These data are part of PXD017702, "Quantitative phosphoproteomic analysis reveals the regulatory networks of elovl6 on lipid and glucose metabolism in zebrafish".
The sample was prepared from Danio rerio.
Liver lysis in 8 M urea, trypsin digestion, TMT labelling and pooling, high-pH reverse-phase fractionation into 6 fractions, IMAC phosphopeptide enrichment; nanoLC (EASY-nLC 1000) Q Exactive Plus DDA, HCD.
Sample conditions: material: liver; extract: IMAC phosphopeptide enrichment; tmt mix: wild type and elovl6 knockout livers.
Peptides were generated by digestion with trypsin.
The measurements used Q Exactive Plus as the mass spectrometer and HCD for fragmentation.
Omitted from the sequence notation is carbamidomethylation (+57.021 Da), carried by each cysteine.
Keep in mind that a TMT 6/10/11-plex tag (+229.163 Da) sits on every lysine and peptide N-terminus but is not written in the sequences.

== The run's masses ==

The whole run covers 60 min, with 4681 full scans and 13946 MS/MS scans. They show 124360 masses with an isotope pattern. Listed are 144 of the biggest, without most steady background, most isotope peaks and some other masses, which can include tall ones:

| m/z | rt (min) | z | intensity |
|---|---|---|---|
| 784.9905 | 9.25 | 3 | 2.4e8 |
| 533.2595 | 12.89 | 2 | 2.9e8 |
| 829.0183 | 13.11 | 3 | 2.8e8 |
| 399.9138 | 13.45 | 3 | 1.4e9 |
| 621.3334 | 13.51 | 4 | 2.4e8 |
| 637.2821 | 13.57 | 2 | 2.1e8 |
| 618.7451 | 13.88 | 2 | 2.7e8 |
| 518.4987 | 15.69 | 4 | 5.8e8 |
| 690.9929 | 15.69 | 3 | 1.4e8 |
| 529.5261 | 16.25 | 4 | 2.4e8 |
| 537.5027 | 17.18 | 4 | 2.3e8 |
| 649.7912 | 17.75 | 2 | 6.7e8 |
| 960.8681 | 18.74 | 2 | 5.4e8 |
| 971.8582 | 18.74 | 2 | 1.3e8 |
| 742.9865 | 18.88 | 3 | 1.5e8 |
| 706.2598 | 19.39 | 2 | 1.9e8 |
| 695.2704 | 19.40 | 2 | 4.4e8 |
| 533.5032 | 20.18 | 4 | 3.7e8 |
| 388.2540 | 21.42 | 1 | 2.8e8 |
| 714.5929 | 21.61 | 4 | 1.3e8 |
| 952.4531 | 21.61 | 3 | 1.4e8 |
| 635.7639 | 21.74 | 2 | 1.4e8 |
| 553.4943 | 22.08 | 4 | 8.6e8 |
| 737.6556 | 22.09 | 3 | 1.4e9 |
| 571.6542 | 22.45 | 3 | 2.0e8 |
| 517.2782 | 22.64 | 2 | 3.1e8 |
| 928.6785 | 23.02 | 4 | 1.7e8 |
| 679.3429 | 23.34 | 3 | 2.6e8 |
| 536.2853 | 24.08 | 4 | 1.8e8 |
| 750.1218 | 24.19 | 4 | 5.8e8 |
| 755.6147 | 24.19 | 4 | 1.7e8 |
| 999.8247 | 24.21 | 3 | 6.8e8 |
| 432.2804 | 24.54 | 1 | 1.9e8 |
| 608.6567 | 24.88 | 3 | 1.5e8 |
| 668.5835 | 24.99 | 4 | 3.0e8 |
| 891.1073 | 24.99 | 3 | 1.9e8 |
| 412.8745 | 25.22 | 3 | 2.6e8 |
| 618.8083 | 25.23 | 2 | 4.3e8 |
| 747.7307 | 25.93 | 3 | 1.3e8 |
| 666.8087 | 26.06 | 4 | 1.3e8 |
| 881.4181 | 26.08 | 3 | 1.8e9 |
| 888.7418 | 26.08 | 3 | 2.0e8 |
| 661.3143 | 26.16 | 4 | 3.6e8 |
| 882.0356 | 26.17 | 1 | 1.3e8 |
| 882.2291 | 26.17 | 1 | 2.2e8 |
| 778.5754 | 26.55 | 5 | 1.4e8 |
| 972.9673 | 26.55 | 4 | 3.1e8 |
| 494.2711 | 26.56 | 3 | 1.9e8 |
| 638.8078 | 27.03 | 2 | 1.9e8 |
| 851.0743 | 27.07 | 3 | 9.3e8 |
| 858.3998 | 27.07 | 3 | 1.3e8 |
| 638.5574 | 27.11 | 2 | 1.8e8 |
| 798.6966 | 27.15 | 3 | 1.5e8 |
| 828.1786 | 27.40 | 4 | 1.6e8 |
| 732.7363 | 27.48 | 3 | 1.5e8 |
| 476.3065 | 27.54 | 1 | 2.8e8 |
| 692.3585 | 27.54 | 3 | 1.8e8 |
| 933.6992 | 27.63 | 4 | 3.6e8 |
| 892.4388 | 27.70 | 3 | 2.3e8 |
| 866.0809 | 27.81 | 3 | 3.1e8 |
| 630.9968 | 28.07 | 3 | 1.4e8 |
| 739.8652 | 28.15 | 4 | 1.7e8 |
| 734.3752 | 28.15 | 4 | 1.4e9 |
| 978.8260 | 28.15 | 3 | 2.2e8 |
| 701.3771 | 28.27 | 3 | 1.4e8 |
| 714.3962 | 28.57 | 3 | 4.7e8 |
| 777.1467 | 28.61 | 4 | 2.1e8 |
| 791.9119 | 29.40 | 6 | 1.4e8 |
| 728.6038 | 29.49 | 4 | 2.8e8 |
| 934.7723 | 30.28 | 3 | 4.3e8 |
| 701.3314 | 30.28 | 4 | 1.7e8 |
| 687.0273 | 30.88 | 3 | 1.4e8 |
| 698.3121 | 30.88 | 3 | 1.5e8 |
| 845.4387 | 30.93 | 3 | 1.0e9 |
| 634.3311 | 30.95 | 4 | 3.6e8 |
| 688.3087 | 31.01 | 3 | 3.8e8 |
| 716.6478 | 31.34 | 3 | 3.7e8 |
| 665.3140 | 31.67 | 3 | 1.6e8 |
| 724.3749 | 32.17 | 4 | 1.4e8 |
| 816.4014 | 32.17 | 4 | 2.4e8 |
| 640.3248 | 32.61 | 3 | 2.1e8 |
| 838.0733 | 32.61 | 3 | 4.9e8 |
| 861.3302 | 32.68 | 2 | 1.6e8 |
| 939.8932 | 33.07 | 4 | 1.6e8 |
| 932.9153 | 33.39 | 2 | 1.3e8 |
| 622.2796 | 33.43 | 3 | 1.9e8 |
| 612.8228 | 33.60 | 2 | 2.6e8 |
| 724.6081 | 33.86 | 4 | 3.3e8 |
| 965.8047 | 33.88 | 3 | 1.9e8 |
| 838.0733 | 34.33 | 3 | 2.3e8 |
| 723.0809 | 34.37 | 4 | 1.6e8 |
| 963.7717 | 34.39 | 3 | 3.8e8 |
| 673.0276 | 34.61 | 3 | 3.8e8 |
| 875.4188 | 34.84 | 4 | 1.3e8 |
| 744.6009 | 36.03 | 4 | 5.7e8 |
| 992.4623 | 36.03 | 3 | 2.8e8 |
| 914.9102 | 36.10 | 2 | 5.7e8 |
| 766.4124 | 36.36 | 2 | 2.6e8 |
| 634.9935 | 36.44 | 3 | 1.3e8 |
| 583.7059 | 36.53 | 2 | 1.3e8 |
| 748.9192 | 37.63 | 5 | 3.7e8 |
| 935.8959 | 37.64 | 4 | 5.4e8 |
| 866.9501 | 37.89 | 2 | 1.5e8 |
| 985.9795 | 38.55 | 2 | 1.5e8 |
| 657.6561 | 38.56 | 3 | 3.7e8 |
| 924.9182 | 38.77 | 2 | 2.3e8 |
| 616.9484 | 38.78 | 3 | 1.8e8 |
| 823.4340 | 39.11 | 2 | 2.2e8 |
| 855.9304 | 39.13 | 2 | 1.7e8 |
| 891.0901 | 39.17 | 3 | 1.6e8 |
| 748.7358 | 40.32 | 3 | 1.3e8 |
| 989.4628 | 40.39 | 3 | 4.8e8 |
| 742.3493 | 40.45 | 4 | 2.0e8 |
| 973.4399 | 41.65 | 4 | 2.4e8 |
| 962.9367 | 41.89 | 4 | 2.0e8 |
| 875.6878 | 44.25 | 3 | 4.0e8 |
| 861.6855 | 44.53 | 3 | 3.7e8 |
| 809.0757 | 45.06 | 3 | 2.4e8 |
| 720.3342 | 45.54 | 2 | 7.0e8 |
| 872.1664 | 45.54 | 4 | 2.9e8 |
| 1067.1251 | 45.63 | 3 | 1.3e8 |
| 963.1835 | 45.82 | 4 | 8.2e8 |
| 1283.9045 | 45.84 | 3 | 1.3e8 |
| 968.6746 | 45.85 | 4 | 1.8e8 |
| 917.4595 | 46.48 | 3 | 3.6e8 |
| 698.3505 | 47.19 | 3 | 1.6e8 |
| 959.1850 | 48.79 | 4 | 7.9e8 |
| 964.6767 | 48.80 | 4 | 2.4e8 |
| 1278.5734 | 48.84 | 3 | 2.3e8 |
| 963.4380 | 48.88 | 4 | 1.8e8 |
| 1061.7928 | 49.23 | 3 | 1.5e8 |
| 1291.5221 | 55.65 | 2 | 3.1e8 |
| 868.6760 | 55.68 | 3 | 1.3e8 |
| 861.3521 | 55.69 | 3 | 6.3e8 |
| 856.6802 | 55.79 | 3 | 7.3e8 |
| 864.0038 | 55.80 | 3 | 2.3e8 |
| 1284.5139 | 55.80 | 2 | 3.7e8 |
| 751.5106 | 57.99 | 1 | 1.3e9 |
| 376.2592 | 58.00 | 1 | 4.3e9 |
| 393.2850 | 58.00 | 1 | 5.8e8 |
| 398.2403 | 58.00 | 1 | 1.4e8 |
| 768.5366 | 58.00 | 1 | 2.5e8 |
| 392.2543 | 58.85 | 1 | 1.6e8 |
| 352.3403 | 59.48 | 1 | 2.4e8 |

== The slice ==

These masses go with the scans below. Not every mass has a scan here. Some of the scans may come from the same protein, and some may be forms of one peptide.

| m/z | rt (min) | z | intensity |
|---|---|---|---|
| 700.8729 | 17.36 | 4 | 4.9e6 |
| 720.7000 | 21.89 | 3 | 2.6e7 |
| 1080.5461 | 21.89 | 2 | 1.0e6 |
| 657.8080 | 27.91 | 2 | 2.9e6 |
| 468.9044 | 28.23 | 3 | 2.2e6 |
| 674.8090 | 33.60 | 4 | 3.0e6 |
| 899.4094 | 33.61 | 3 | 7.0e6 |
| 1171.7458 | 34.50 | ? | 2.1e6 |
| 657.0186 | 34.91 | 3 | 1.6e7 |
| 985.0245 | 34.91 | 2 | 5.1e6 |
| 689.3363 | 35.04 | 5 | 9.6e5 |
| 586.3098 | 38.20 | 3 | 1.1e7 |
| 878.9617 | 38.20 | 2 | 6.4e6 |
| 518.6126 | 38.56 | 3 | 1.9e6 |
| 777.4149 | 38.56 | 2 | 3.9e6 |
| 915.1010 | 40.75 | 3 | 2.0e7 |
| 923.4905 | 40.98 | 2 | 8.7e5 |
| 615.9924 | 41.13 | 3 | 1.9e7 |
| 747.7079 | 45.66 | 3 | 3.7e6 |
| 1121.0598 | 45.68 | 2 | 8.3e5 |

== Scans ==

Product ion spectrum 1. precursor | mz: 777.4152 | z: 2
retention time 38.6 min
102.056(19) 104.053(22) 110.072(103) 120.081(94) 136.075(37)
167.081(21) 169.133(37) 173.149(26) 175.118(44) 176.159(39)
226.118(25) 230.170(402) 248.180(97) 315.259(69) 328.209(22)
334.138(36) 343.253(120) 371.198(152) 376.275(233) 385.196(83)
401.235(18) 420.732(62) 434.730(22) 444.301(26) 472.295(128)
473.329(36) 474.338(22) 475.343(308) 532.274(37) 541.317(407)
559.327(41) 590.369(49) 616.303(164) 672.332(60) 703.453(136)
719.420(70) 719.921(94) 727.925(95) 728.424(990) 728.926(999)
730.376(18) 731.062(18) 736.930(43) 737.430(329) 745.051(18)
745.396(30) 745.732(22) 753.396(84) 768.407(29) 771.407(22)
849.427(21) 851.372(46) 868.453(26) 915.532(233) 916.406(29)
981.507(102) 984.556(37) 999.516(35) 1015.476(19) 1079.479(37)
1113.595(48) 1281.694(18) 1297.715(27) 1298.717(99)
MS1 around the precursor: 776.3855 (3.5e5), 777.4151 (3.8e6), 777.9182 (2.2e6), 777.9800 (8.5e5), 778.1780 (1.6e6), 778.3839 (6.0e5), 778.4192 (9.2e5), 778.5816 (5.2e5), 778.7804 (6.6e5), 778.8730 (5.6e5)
Assignment: LES(+79.97)PDLDVK (confident, 99%)
Labelled peaks:
* 102.056 = imm(E)
* 230.170 = intact tag
* 315.259 = a1
* 343.253 = b1
* 376.275 = y1
* 401.235 = y5-NH3++
* 444.301 = a2
* 472.295 = b2
* 475.343 = y2
* 541.317 = b3-H3PO4
* 590.369 = y3
* 703.453 = y4
* 728.424 = parent-H3PO4++
* 728.926 = parent-H3PO4++ 13C
* 753.396 = b5-H3PO4
* 768.407 = parent-H2O++
* 851.372 = b5
* 915.532 = y6
* 981.507 = b7-H3PO4
* 984.556 = y7-H3PO4
* 1079.479 = b7
* 1113.595 = y8-H3PO4

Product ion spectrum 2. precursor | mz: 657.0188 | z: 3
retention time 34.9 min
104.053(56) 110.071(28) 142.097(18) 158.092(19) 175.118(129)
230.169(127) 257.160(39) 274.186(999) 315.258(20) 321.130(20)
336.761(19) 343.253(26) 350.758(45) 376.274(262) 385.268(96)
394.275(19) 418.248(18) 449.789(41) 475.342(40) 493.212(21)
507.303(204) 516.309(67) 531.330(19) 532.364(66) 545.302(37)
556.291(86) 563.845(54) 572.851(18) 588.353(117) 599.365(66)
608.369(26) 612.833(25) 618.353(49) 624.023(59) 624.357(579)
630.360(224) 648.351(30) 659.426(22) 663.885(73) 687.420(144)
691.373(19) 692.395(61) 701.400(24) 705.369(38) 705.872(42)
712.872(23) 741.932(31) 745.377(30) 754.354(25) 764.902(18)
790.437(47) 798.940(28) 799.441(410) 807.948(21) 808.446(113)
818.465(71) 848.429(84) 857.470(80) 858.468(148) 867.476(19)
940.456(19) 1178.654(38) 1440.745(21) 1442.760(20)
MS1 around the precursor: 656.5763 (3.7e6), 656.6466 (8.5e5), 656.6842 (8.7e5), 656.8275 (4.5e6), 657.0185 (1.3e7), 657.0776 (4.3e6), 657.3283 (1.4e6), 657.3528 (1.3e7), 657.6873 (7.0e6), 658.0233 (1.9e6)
Assignment: LKS(+79.97)EDLAEGVDVR (confident, 99%)
Labelled peaks:
* 158.092 = y1-NH3
* 175.118 = y1
* 230.169 = intact tag
* 257.160 = y2-NH3
* 274.186 = y2
* 315.258 = a1
* 343.253 = b1
* 350.758 = b2++
* 385.268 = b3-H3PO4++
* 449.789 = b4-H3PO4++
* 507.303 = b5-H3PO4++
* 545.302 = y5
* 556.291 = b5++
* 563.845 = b6-H3PO4++
* 599.365 = b7-H3PO4++
* 612.833 = b6++
* 624.357 = parent-H3PO4+++
* 648.351 = b7++
* 663.885 = b8-H3PO4++
* 692.395 = b9-H3PO4++
* 712.872 = b8++
* 741.932 = b10-H3PO4++
* 745.377 = y7
* 764.902 = y12-H3PO4++
* 799.441 = b11-H3PO4++
* 848.429 = b11++
* 858.468 = y8

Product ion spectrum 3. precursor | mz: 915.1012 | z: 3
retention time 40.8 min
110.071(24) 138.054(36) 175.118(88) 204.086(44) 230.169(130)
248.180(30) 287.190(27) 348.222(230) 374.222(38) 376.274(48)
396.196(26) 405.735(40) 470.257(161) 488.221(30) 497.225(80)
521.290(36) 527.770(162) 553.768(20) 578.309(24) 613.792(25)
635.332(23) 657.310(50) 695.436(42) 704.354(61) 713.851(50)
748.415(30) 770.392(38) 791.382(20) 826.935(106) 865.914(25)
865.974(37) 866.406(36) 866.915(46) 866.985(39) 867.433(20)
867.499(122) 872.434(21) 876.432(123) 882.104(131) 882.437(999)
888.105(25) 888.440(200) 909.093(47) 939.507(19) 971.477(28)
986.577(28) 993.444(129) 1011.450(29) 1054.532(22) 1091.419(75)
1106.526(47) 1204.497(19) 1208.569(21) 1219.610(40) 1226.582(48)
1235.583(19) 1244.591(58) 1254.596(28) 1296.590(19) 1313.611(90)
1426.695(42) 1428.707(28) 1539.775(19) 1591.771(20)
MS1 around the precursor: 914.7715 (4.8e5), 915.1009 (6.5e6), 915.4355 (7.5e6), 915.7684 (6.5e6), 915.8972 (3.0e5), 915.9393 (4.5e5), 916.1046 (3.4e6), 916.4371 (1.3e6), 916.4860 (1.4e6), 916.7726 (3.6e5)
Assignment: GSFGGS(+79.97)SSDILLSGDDEDYKR (probable, 90%); else GSFGGSS(+79.97)SDILLSGDDEDYKR (unlikely, 5%)
The site of the modification is ambiguous.
Labelled peaks (best match):
* 175.118 = y1
* 230.169 = intact tag
* 287.190 = b1
* 348.222 = y3++
* 374.222 = b2
* 405.735 = y4++
* 470.257 = y5++
* 521.290 = b3
* 527.770 = y6++
* 578.309 = b4
* 613.792 = y8++
* 635.332 = b5
* 657.310 = y9++
* 695.436 = y3
* 704.354 = b6-H3PO4
* 713.851 = y10++
* 770.392 = y11++
* 791.382 = b7-H3PO4
* 826.935 = y12++
* 882.437 = parent-H3PO4+++
* 909.093 = parent-H2O+++
* 939.507 = y5
* 971.477 = y15++
* 993.444 = b9-H3PO4
* 1054.532 = y6
* 1091.419 = b9
* 1106.526 = b10-H3PO4
* 1204.497 = b10
* 1208.569 = y8-H2O
* 1219.610 = b11-H3PO4
* 1226.582 = y8
* 1296.590 = y9-NH3
* 1313.611 = y9
* 1426.695 = y10
* 1539.775 = y11
* 1591.771 = b15-H3PO4

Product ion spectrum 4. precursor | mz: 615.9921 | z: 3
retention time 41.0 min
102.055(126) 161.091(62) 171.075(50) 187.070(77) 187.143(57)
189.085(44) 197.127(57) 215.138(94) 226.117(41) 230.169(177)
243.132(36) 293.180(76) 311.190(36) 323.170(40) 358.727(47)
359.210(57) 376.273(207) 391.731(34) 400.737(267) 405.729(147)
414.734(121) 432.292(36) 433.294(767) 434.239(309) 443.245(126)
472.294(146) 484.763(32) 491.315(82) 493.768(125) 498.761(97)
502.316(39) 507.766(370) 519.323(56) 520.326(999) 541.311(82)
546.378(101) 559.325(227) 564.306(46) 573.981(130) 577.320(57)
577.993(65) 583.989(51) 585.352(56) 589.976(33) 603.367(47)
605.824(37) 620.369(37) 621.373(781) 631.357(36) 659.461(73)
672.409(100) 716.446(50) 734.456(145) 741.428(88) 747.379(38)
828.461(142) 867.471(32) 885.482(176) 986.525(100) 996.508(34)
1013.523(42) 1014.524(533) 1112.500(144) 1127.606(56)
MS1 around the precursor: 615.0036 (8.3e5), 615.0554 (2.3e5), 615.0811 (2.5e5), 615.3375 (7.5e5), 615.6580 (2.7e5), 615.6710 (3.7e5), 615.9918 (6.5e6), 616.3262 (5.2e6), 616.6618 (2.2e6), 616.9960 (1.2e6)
Assignment: ELSLS(+79.97)SGELTSGK (likely, 75%); else ELSLSS(+79.97)GELTSGK (unlikely, 20%)
The site of the modification is ambiguous.
Labelled peaks (best match):
* 102.055 = imm(E)
* 161.091 = TS-CO internal
* 171.075 = TS-H2O internal
* 187.070 = GE internal
* 187.143 = LT-CO internal
* 189.085 = TS internal
* 197.127 = LT-H2O internal
* 215.138 = LT internal
* 230.169 = intact tag
* 243.132 = EL internal
* 311.190 = y4++
* 358.727 = y5-H2O++
* 359.210 = b1
* 376.273 = y1
* 433.294 = y2
* 472.294 = b2
* 502.316 = y3-H2O
* 520.326 = y3
* 541.311 = b3-H2O
* 559.325 = b3
* 603.367 = y4-H2O
* 621.373 = y4
* 672.409 = b4
* 716.446 = y5-H2O
* 734.456 = y5
* 741.428 = b5-H3PO4
* 828.461 = b6-H3PO4
* 885.482 = b7-H3PO4
* 1014.524 = b8-H3PO4
* 1112.500 = b8
* 1127.606 = b9-H3PO4

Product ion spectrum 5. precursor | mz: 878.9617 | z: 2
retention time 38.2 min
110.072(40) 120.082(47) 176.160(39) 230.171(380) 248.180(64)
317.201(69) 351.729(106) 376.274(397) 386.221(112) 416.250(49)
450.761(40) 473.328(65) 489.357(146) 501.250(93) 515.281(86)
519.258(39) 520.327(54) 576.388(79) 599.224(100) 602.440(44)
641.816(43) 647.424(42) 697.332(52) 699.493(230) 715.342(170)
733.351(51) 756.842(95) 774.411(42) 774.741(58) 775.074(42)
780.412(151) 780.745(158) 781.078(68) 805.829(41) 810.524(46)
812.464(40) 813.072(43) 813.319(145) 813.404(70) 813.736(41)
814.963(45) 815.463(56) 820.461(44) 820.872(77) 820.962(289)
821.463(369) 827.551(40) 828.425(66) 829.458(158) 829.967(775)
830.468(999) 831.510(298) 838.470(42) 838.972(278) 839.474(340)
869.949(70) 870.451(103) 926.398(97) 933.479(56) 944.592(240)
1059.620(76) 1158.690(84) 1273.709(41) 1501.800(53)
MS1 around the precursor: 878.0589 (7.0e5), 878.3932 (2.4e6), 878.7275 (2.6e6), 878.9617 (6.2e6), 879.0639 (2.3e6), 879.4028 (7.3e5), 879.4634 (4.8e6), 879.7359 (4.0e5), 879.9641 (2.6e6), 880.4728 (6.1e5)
Assignment: SS(+79.97)DVDLPSASLK (probable, 95%)
Labelled peaks:
* 230.171 = intact tag
* 317.201 = b1
* 376.274 = y1
* 386.221 = b2-H3PO4
* 489.357 = y2
* 501.250 = b3-H3PO4
* 576.388 = y3
* 599.224 = b3
* 647.424 = y4
* 715.342 = b5-H3PO4
* 813.319 = b5
* 828.425 = b6-H3PO4
* 829.967 = parent-H3PO4++
* 830.468 = parent-H3PO4++ 13C
* 831.510 = y6
* 869.949 = parent-H2O++
* 870.451 = parent-H2O++ 13C
* 926.398 = b6
* 944.592 = y7
* 1059.620 = y8
* 1158.690 = y9
* 1273.709 = y10

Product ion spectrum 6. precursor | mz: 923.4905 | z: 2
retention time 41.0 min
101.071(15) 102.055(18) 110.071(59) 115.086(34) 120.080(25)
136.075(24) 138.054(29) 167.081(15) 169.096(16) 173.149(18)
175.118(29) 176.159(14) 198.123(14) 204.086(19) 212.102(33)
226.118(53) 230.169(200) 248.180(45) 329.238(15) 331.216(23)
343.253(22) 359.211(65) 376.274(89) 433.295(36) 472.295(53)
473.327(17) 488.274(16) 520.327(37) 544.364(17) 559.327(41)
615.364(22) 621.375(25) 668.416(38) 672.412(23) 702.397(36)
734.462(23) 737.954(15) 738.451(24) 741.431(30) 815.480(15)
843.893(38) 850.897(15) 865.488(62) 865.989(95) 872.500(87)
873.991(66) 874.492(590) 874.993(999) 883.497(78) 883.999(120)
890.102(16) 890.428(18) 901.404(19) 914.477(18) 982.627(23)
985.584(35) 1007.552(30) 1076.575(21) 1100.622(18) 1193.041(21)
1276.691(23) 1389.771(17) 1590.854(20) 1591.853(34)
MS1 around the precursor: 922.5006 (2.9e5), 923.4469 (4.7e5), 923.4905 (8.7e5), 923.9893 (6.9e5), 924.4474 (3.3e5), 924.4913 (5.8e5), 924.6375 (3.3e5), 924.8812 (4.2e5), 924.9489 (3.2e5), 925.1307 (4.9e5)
Assignment: ELSLS(+79.97)SGELTSGK (probable, 85%); else something else (unlikely, 15%)
Labelled peaks:
* 102.055 = imm(E)
* 230.169 = intact tag
* 331.216 = a1
* 359.211 = b1
* 376.274 = y1
* 433.295 = y2
* 472.295 = b2
* 520.327 = y3
* 559.327 = b3
* 621.375 = y4
* 672.412 = b4
* 734.462 = y5
* 741.431 = b5-H3PO4
* 874.492 = parent-H3PO4++
* 874.993 = parent-H3PO4++ 13C
* 914.477 = parent-H2O++
* 1007.552 = y8
* 1076.575 = y9-H3PO4
* 1276.691 = y11-H3PO4
* 1389.771 = y12-H3PO4

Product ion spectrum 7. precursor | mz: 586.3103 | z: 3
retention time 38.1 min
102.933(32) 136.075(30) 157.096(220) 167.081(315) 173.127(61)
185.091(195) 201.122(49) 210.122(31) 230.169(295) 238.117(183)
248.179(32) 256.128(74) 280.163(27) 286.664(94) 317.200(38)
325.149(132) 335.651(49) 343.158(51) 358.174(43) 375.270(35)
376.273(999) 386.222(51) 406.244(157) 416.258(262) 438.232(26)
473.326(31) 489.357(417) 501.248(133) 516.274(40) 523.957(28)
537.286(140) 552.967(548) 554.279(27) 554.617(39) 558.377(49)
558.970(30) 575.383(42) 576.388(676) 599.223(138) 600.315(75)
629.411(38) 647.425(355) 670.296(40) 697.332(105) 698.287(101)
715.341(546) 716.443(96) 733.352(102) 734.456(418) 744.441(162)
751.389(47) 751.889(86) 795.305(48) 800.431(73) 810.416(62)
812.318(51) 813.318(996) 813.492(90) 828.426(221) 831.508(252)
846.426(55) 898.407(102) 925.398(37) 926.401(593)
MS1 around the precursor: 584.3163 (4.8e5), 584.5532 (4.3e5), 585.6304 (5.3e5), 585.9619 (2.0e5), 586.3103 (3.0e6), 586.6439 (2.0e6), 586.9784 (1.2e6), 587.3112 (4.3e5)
The same neutral mass as scan 5, at another charge and at about the same time. Recurring here: scan 5's b3, b5, b6, y1, y2, y3, y4 and y6.
Assignment: SS(+79.97)DVDLPSASLK (probable, 95%)
Labelled peaks:
* 157.096 = PS-CO internal
* 167.081 = PS-H2O internal
* 173.127 = SL-CO internal
* 185.091 = PS internal
* 201.122 = SL internal
* 230.169 = intact tag
* 238.117 = PSA-H2O internal
* 256.128 = PSA internal
* 317.200 = b1
* 343.158 = PSAS internal
* 376.273 = y1
* 386.222 = b2-H3PO4
* 416.258 = y6++
* 489.357 = y2
* 501.248 = b3-H3PO4
* 558.377 = y3-H2O
* 576.388 = y3
* 599.223 = b3
* 600.315 = b4-H3PO4
* 629.411 = y4-H2O
* 647.425 = y4
* 670.296 = a4
* 698.287 = b4
* 715.341 = b5-H3PO4
* 716.443 = y5-H2O
* 734.456 = y5
* 795.305 = b5-H2O
* 813.318 = b5
* 813.492 = y6-H2O
* 828.426 = b6-H3PO4
* 831.508 = y6
* 898.407 = a6
* 926.401 = b6

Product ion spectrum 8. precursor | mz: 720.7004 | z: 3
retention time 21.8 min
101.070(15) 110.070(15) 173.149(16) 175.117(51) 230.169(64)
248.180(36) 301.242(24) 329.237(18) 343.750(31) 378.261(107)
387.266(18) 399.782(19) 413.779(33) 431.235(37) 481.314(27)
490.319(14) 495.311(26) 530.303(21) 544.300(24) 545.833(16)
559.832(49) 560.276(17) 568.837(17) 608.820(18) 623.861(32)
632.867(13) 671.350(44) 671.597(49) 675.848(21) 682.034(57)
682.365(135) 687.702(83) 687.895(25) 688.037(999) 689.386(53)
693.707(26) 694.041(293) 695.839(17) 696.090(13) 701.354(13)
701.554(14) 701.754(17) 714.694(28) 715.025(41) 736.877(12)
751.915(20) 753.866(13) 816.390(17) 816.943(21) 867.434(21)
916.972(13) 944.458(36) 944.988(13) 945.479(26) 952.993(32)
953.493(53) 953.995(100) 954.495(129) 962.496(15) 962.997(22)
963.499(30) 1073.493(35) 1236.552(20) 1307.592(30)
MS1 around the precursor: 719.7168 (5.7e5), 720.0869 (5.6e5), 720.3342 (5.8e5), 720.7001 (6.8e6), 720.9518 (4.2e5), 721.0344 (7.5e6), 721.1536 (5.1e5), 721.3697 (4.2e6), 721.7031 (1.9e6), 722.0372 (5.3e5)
Assignment: VKS(+79.97)AYEQQQEQQR (confident, 99%)
Labelled peaks:
* 101.070 = imm(Q)
* 175.117 = y1
* 230.169 = intact tag
* 301.242 = a1
* 329.237 = b1
* 343.750 = b2++
* 378.261 = b3-H3PO4++
* 413.779 = b4-H3PO4++
* 431.235 = y3
* 495.311 = b5-H3PO4++
* 544.300 = b5++
* 559.832 = b6-H3PO4++
* 560.276 = y4
* 608.820 = b6++
* 623.861 = b7-H3PO4++
* 687.895 = b8-H3PO4++
* 688.037 = parent-H3PO4+++
* 714.694 = parent-H2O+++
* 715.025 = parent-NH3+++
* 736.877 = b8++
* 751.915 = b9-H3PO4++
* 816.390 = y6
* 867.434 = y12-H3PO4++
* 944.458 = y7
* 1073.493 = y8
* 1236.552 = y9
* 1307.592 = y10

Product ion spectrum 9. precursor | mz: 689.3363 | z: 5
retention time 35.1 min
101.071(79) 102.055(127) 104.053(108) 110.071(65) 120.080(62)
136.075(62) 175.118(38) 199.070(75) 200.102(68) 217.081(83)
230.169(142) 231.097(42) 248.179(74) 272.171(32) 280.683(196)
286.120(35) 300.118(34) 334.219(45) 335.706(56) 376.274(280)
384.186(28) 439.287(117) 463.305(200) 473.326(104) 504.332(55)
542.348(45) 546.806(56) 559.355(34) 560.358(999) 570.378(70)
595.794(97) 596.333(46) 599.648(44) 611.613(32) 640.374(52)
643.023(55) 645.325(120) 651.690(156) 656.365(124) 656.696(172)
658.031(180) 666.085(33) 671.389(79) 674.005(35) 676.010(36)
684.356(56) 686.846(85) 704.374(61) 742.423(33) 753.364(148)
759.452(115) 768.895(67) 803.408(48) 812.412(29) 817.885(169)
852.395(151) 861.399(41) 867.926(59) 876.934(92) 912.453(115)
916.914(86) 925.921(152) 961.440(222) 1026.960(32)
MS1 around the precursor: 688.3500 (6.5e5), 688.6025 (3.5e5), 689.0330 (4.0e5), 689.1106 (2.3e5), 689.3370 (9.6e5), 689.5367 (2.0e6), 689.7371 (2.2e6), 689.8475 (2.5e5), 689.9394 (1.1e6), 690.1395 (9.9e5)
Assignment: SKGS(+79.97)YEVTDESEAMTESASGVAQPSK (likely, 75%); else S(+79.97)KGSYEVTDESEAMTESASGVAQPSK (unlikely, 15%)
The site of the modification is ambiguous.
Labelled peaks (best match):
* 101.071 = imm(Q)
* 102.055 = imm(E)
* 104.053 = imm(M)
* 136.075 = imm(Y)
* 199.070 = TD-H2O internal
* 200.102 = AQ internal
* 217.081 = TD internal
* 230.169 = intact tag
* 231.097 = TE internal
* 272.171 = y3-NH3++
* 280.683 = y3++
* 335.706 = y4-H2O++
* 376.274 = y1
* 384.186 = AQPS internal
* 463.305 = y2
* 542.348 = y3-H2O
* 546.806 = b6-H3PO4++
* 560.358 = y3
* 595.794 = b6++
* 596.333 = b7-H3PO4++
* 645.325 = b7++
* 671.389 = y4-NH3
* 686.846 = b8-H2O++
* 704.374 = b9-H3PO4++
* 742.423 = y5-NH3
* 753.364 = b9++
* 759.452 = y5
* 768.895 = b10-H3PO4++
* 812.412 = b11-H3PO4++
* 817.885 = b10++
* 852.395 = b11-H2O++
* 861.399 = b11++
* 876.934 = b12-H3PO4++
* 912.453 = b13-H3PO4++
* 916.914 = b12-H2O++
* 925.921 = b12++
* 961.440 = b13++
* 1026.960 = b14++

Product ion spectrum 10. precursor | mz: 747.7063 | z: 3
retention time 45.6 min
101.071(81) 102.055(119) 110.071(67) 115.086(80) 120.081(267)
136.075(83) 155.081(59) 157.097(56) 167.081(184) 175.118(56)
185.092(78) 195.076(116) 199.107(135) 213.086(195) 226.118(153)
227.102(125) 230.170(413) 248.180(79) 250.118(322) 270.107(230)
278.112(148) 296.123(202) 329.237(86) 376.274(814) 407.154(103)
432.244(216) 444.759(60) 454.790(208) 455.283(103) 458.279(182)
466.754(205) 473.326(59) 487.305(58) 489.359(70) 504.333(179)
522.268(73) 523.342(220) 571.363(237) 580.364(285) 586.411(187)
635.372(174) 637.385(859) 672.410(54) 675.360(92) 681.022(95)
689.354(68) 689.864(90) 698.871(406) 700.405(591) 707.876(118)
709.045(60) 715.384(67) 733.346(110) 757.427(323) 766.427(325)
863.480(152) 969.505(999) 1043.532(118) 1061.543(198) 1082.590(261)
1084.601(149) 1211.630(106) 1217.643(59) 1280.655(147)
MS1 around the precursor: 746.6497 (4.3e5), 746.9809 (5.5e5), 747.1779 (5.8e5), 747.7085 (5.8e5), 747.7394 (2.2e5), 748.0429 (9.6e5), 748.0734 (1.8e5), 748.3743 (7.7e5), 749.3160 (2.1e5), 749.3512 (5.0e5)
Assignment: VELEGPDIES(+79.97)PEGGFK (confident, 99%)
Labelled peaks:
* 102.055 = imm(E)
* 120.081 = imm(F)
* 155.081 = GP internal
* 185.092 = PD-CO internal
* 199.107 = PE-CO internal
* 213.086 = PD internal
* 227.102 = PE internal
* 230.170 = intact tag
* 270.107 = GPD internal
* 329.237 = b1
* 376.274 = y1
* 432.244 = y6++
* 458.279 = b2
* 466.754 = y7-H3PO4++
* 523.342 = y2
* 571.363 = b3
* 580.364 = y3
* 637.385 = y4
* 672.410 = a4
* 700.405 = b4
* 757.427 = b5
* 766.427 = y5
* 863.480 = y6
* 969.505 = b7
* 1061.543 = y8-H3PO4
* 1082.590 = b8
* 1211.630 = b9
* 1280.655 = b10-H3PO4

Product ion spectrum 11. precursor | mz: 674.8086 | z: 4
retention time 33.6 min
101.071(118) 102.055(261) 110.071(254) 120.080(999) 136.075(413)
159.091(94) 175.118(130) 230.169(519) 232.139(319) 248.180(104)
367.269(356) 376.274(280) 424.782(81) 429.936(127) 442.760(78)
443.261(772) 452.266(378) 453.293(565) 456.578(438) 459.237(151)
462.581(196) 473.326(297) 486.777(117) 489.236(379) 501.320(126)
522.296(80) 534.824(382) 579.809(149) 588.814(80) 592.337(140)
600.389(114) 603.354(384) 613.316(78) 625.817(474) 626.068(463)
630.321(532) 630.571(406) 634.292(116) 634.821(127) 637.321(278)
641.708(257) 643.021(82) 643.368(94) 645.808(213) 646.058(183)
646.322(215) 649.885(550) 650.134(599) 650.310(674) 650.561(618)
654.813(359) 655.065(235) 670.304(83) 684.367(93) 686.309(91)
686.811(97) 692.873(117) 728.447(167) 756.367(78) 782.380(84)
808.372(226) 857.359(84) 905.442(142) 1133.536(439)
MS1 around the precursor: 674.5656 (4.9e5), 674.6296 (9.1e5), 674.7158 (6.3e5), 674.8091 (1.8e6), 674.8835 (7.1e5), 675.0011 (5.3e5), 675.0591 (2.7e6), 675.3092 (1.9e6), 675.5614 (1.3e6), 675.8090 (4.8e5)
Assignment: GGDKS(+79.97)PCRS(+79.97)PMGTLSWEGR (probable, 90%)
Labelled peaks:
* 102.055 = imm(E)
* 159.091 = imm(W)
* 175.118 = y1
* 230.169 = intact tag
* 232.139 = y2
* 443.261 = b5-H3PO4++
* 459.237 = b3
* 634.292 = y5
* 650.310 = parent-H3PO4++++
* 650.561 = parent-H3PO4++++ 13C
* 670.304 = parent-H2O++++
* 808.372 = y14-H3PO4++
* 857.359 = y14++
* 905.442 = y8
* 1133.536 = y10

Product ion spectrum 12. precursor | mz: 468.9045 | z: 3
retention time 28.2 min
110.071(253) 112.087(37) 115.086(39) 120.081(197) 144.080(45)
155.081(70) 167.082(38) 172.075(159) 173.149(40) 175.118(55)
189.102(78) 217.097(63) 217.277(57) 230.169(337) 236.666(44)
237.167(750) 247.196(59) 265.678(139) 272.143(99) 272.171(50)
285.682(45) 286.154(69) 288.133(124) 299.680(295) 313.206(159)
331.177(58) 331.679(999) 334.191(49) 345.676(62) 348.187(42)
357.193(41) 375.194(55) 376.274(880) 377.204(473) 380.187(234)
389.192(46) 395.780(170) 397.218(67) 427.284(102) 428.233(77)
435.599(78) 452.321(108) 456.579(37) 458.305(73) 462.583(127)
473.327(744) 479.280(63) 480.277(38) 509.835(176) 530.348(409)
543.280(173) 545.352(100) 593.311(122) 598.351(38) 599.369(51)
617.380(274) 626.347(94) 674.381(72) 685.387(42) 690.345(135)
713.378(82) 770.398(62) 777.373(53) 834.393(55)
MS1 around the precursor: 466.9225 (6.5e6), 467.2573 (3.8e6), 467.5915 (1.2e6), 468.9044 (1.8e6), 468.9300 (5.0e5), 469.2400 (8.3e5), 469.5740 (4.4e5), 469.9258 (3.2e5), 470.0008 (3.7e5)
Assignment: M(+15.99)PS(+79.97)FSGPK (confident, 99%)
Labelled peaks:
* 120.081 = imm(F)
* 155.081 = GP internal
* 230.169 = intact tag
* 237.167 = y2++
* 265.678 = y3++
* 376.274 = y1
* 377.204 = b1
* 473.327 = y2
* 530.348 = y3
* 543.280 = b3-H3PO4
* 599.369 = y4-H2O
* 617.380 = y4
* 690.345 = b4-H3PO4
* 777.373 = b5-H3PO4
* 834.393 = b6-H3PO4

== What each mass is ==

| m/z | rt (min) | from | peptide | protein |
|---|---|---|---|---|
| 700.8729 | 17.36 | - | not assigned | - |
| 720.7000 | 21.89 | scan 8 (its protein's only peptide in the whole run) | VKS(+79.97)AYEQQQEQQR | golim4a (rests on one peptide) |
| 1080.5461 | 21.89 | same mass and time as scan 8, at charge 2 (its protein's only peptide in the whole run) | VKS(+79.97)AYEQQQEQQR | golim4a (rests on one peptide) |
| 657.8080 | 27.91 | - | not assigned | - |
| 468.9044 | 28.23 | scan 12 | M(+15.99)PS(+79.97)FSGPK | ahnak |
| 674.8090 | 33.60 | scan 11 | GGDKS(+79.97)PCRS(+79.97)PMGTLSWEGR | ahnak |
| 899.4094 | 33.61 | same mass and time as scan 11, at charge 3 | GGDKS(+79.97)PCRS(+79.97)PMGTLSWEGR | ahnak |
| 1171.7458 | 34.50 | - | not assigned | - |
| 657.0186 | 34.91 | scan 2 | LKS(+79.97)EDLAEGVDVR | ahnak |
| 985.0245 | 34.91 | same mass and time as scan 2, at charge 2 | LKS(+79.97)EDLAEGVDVR | ahnak |
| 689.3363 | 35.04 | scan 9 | SKGS(+79.97)YEVTDESEAMTESASGVAQPSK (site uncertain) | ahnak |
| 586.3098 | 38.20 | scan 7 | SS(+79.97)DVDLPSASLK | ahnak |
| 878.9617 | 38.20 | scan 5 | SS(+79.97)DVDLPSASLK | ahnak |
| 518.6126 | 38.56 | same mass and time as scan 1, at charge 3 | LES(+79.97)PDLDVK | ahnak |
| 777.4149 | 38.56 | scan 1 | LES(+79.97)PDLDVK | ahnak |
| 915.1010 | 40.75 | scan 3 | GSFGGS(+79.97)SSDILLSGDDEDYKR (site uncertain) | ahnak |
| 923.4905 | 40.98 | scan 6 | ELSLS(+79.97)SGELTSGK | ahnak |
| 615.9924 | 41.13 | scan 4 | ELSLS(+79.97)SGELTSGK (site uncertain) | ahnak |
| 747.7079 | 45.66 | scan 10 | VELEGPDIES(+79.97)PEGGFK | ahnak |
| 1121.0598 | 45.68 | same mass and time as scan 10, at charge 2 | VELEGPDIES(+79.97)PEGGFK | ahnak |

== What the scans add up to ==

- Scans 1, 2, 3, 4, 5, 6, 7, 9, 10, 11 and 12: 9 peptides of AHNAK nucleoprotein (ahnak, F1QZ50). These scans cover residues 91-130, 140-152, 3008-3016, 4005-4012, 4229-4244, 6008-6019, 6265-6277 and 6361-6386 of its 6417 residues.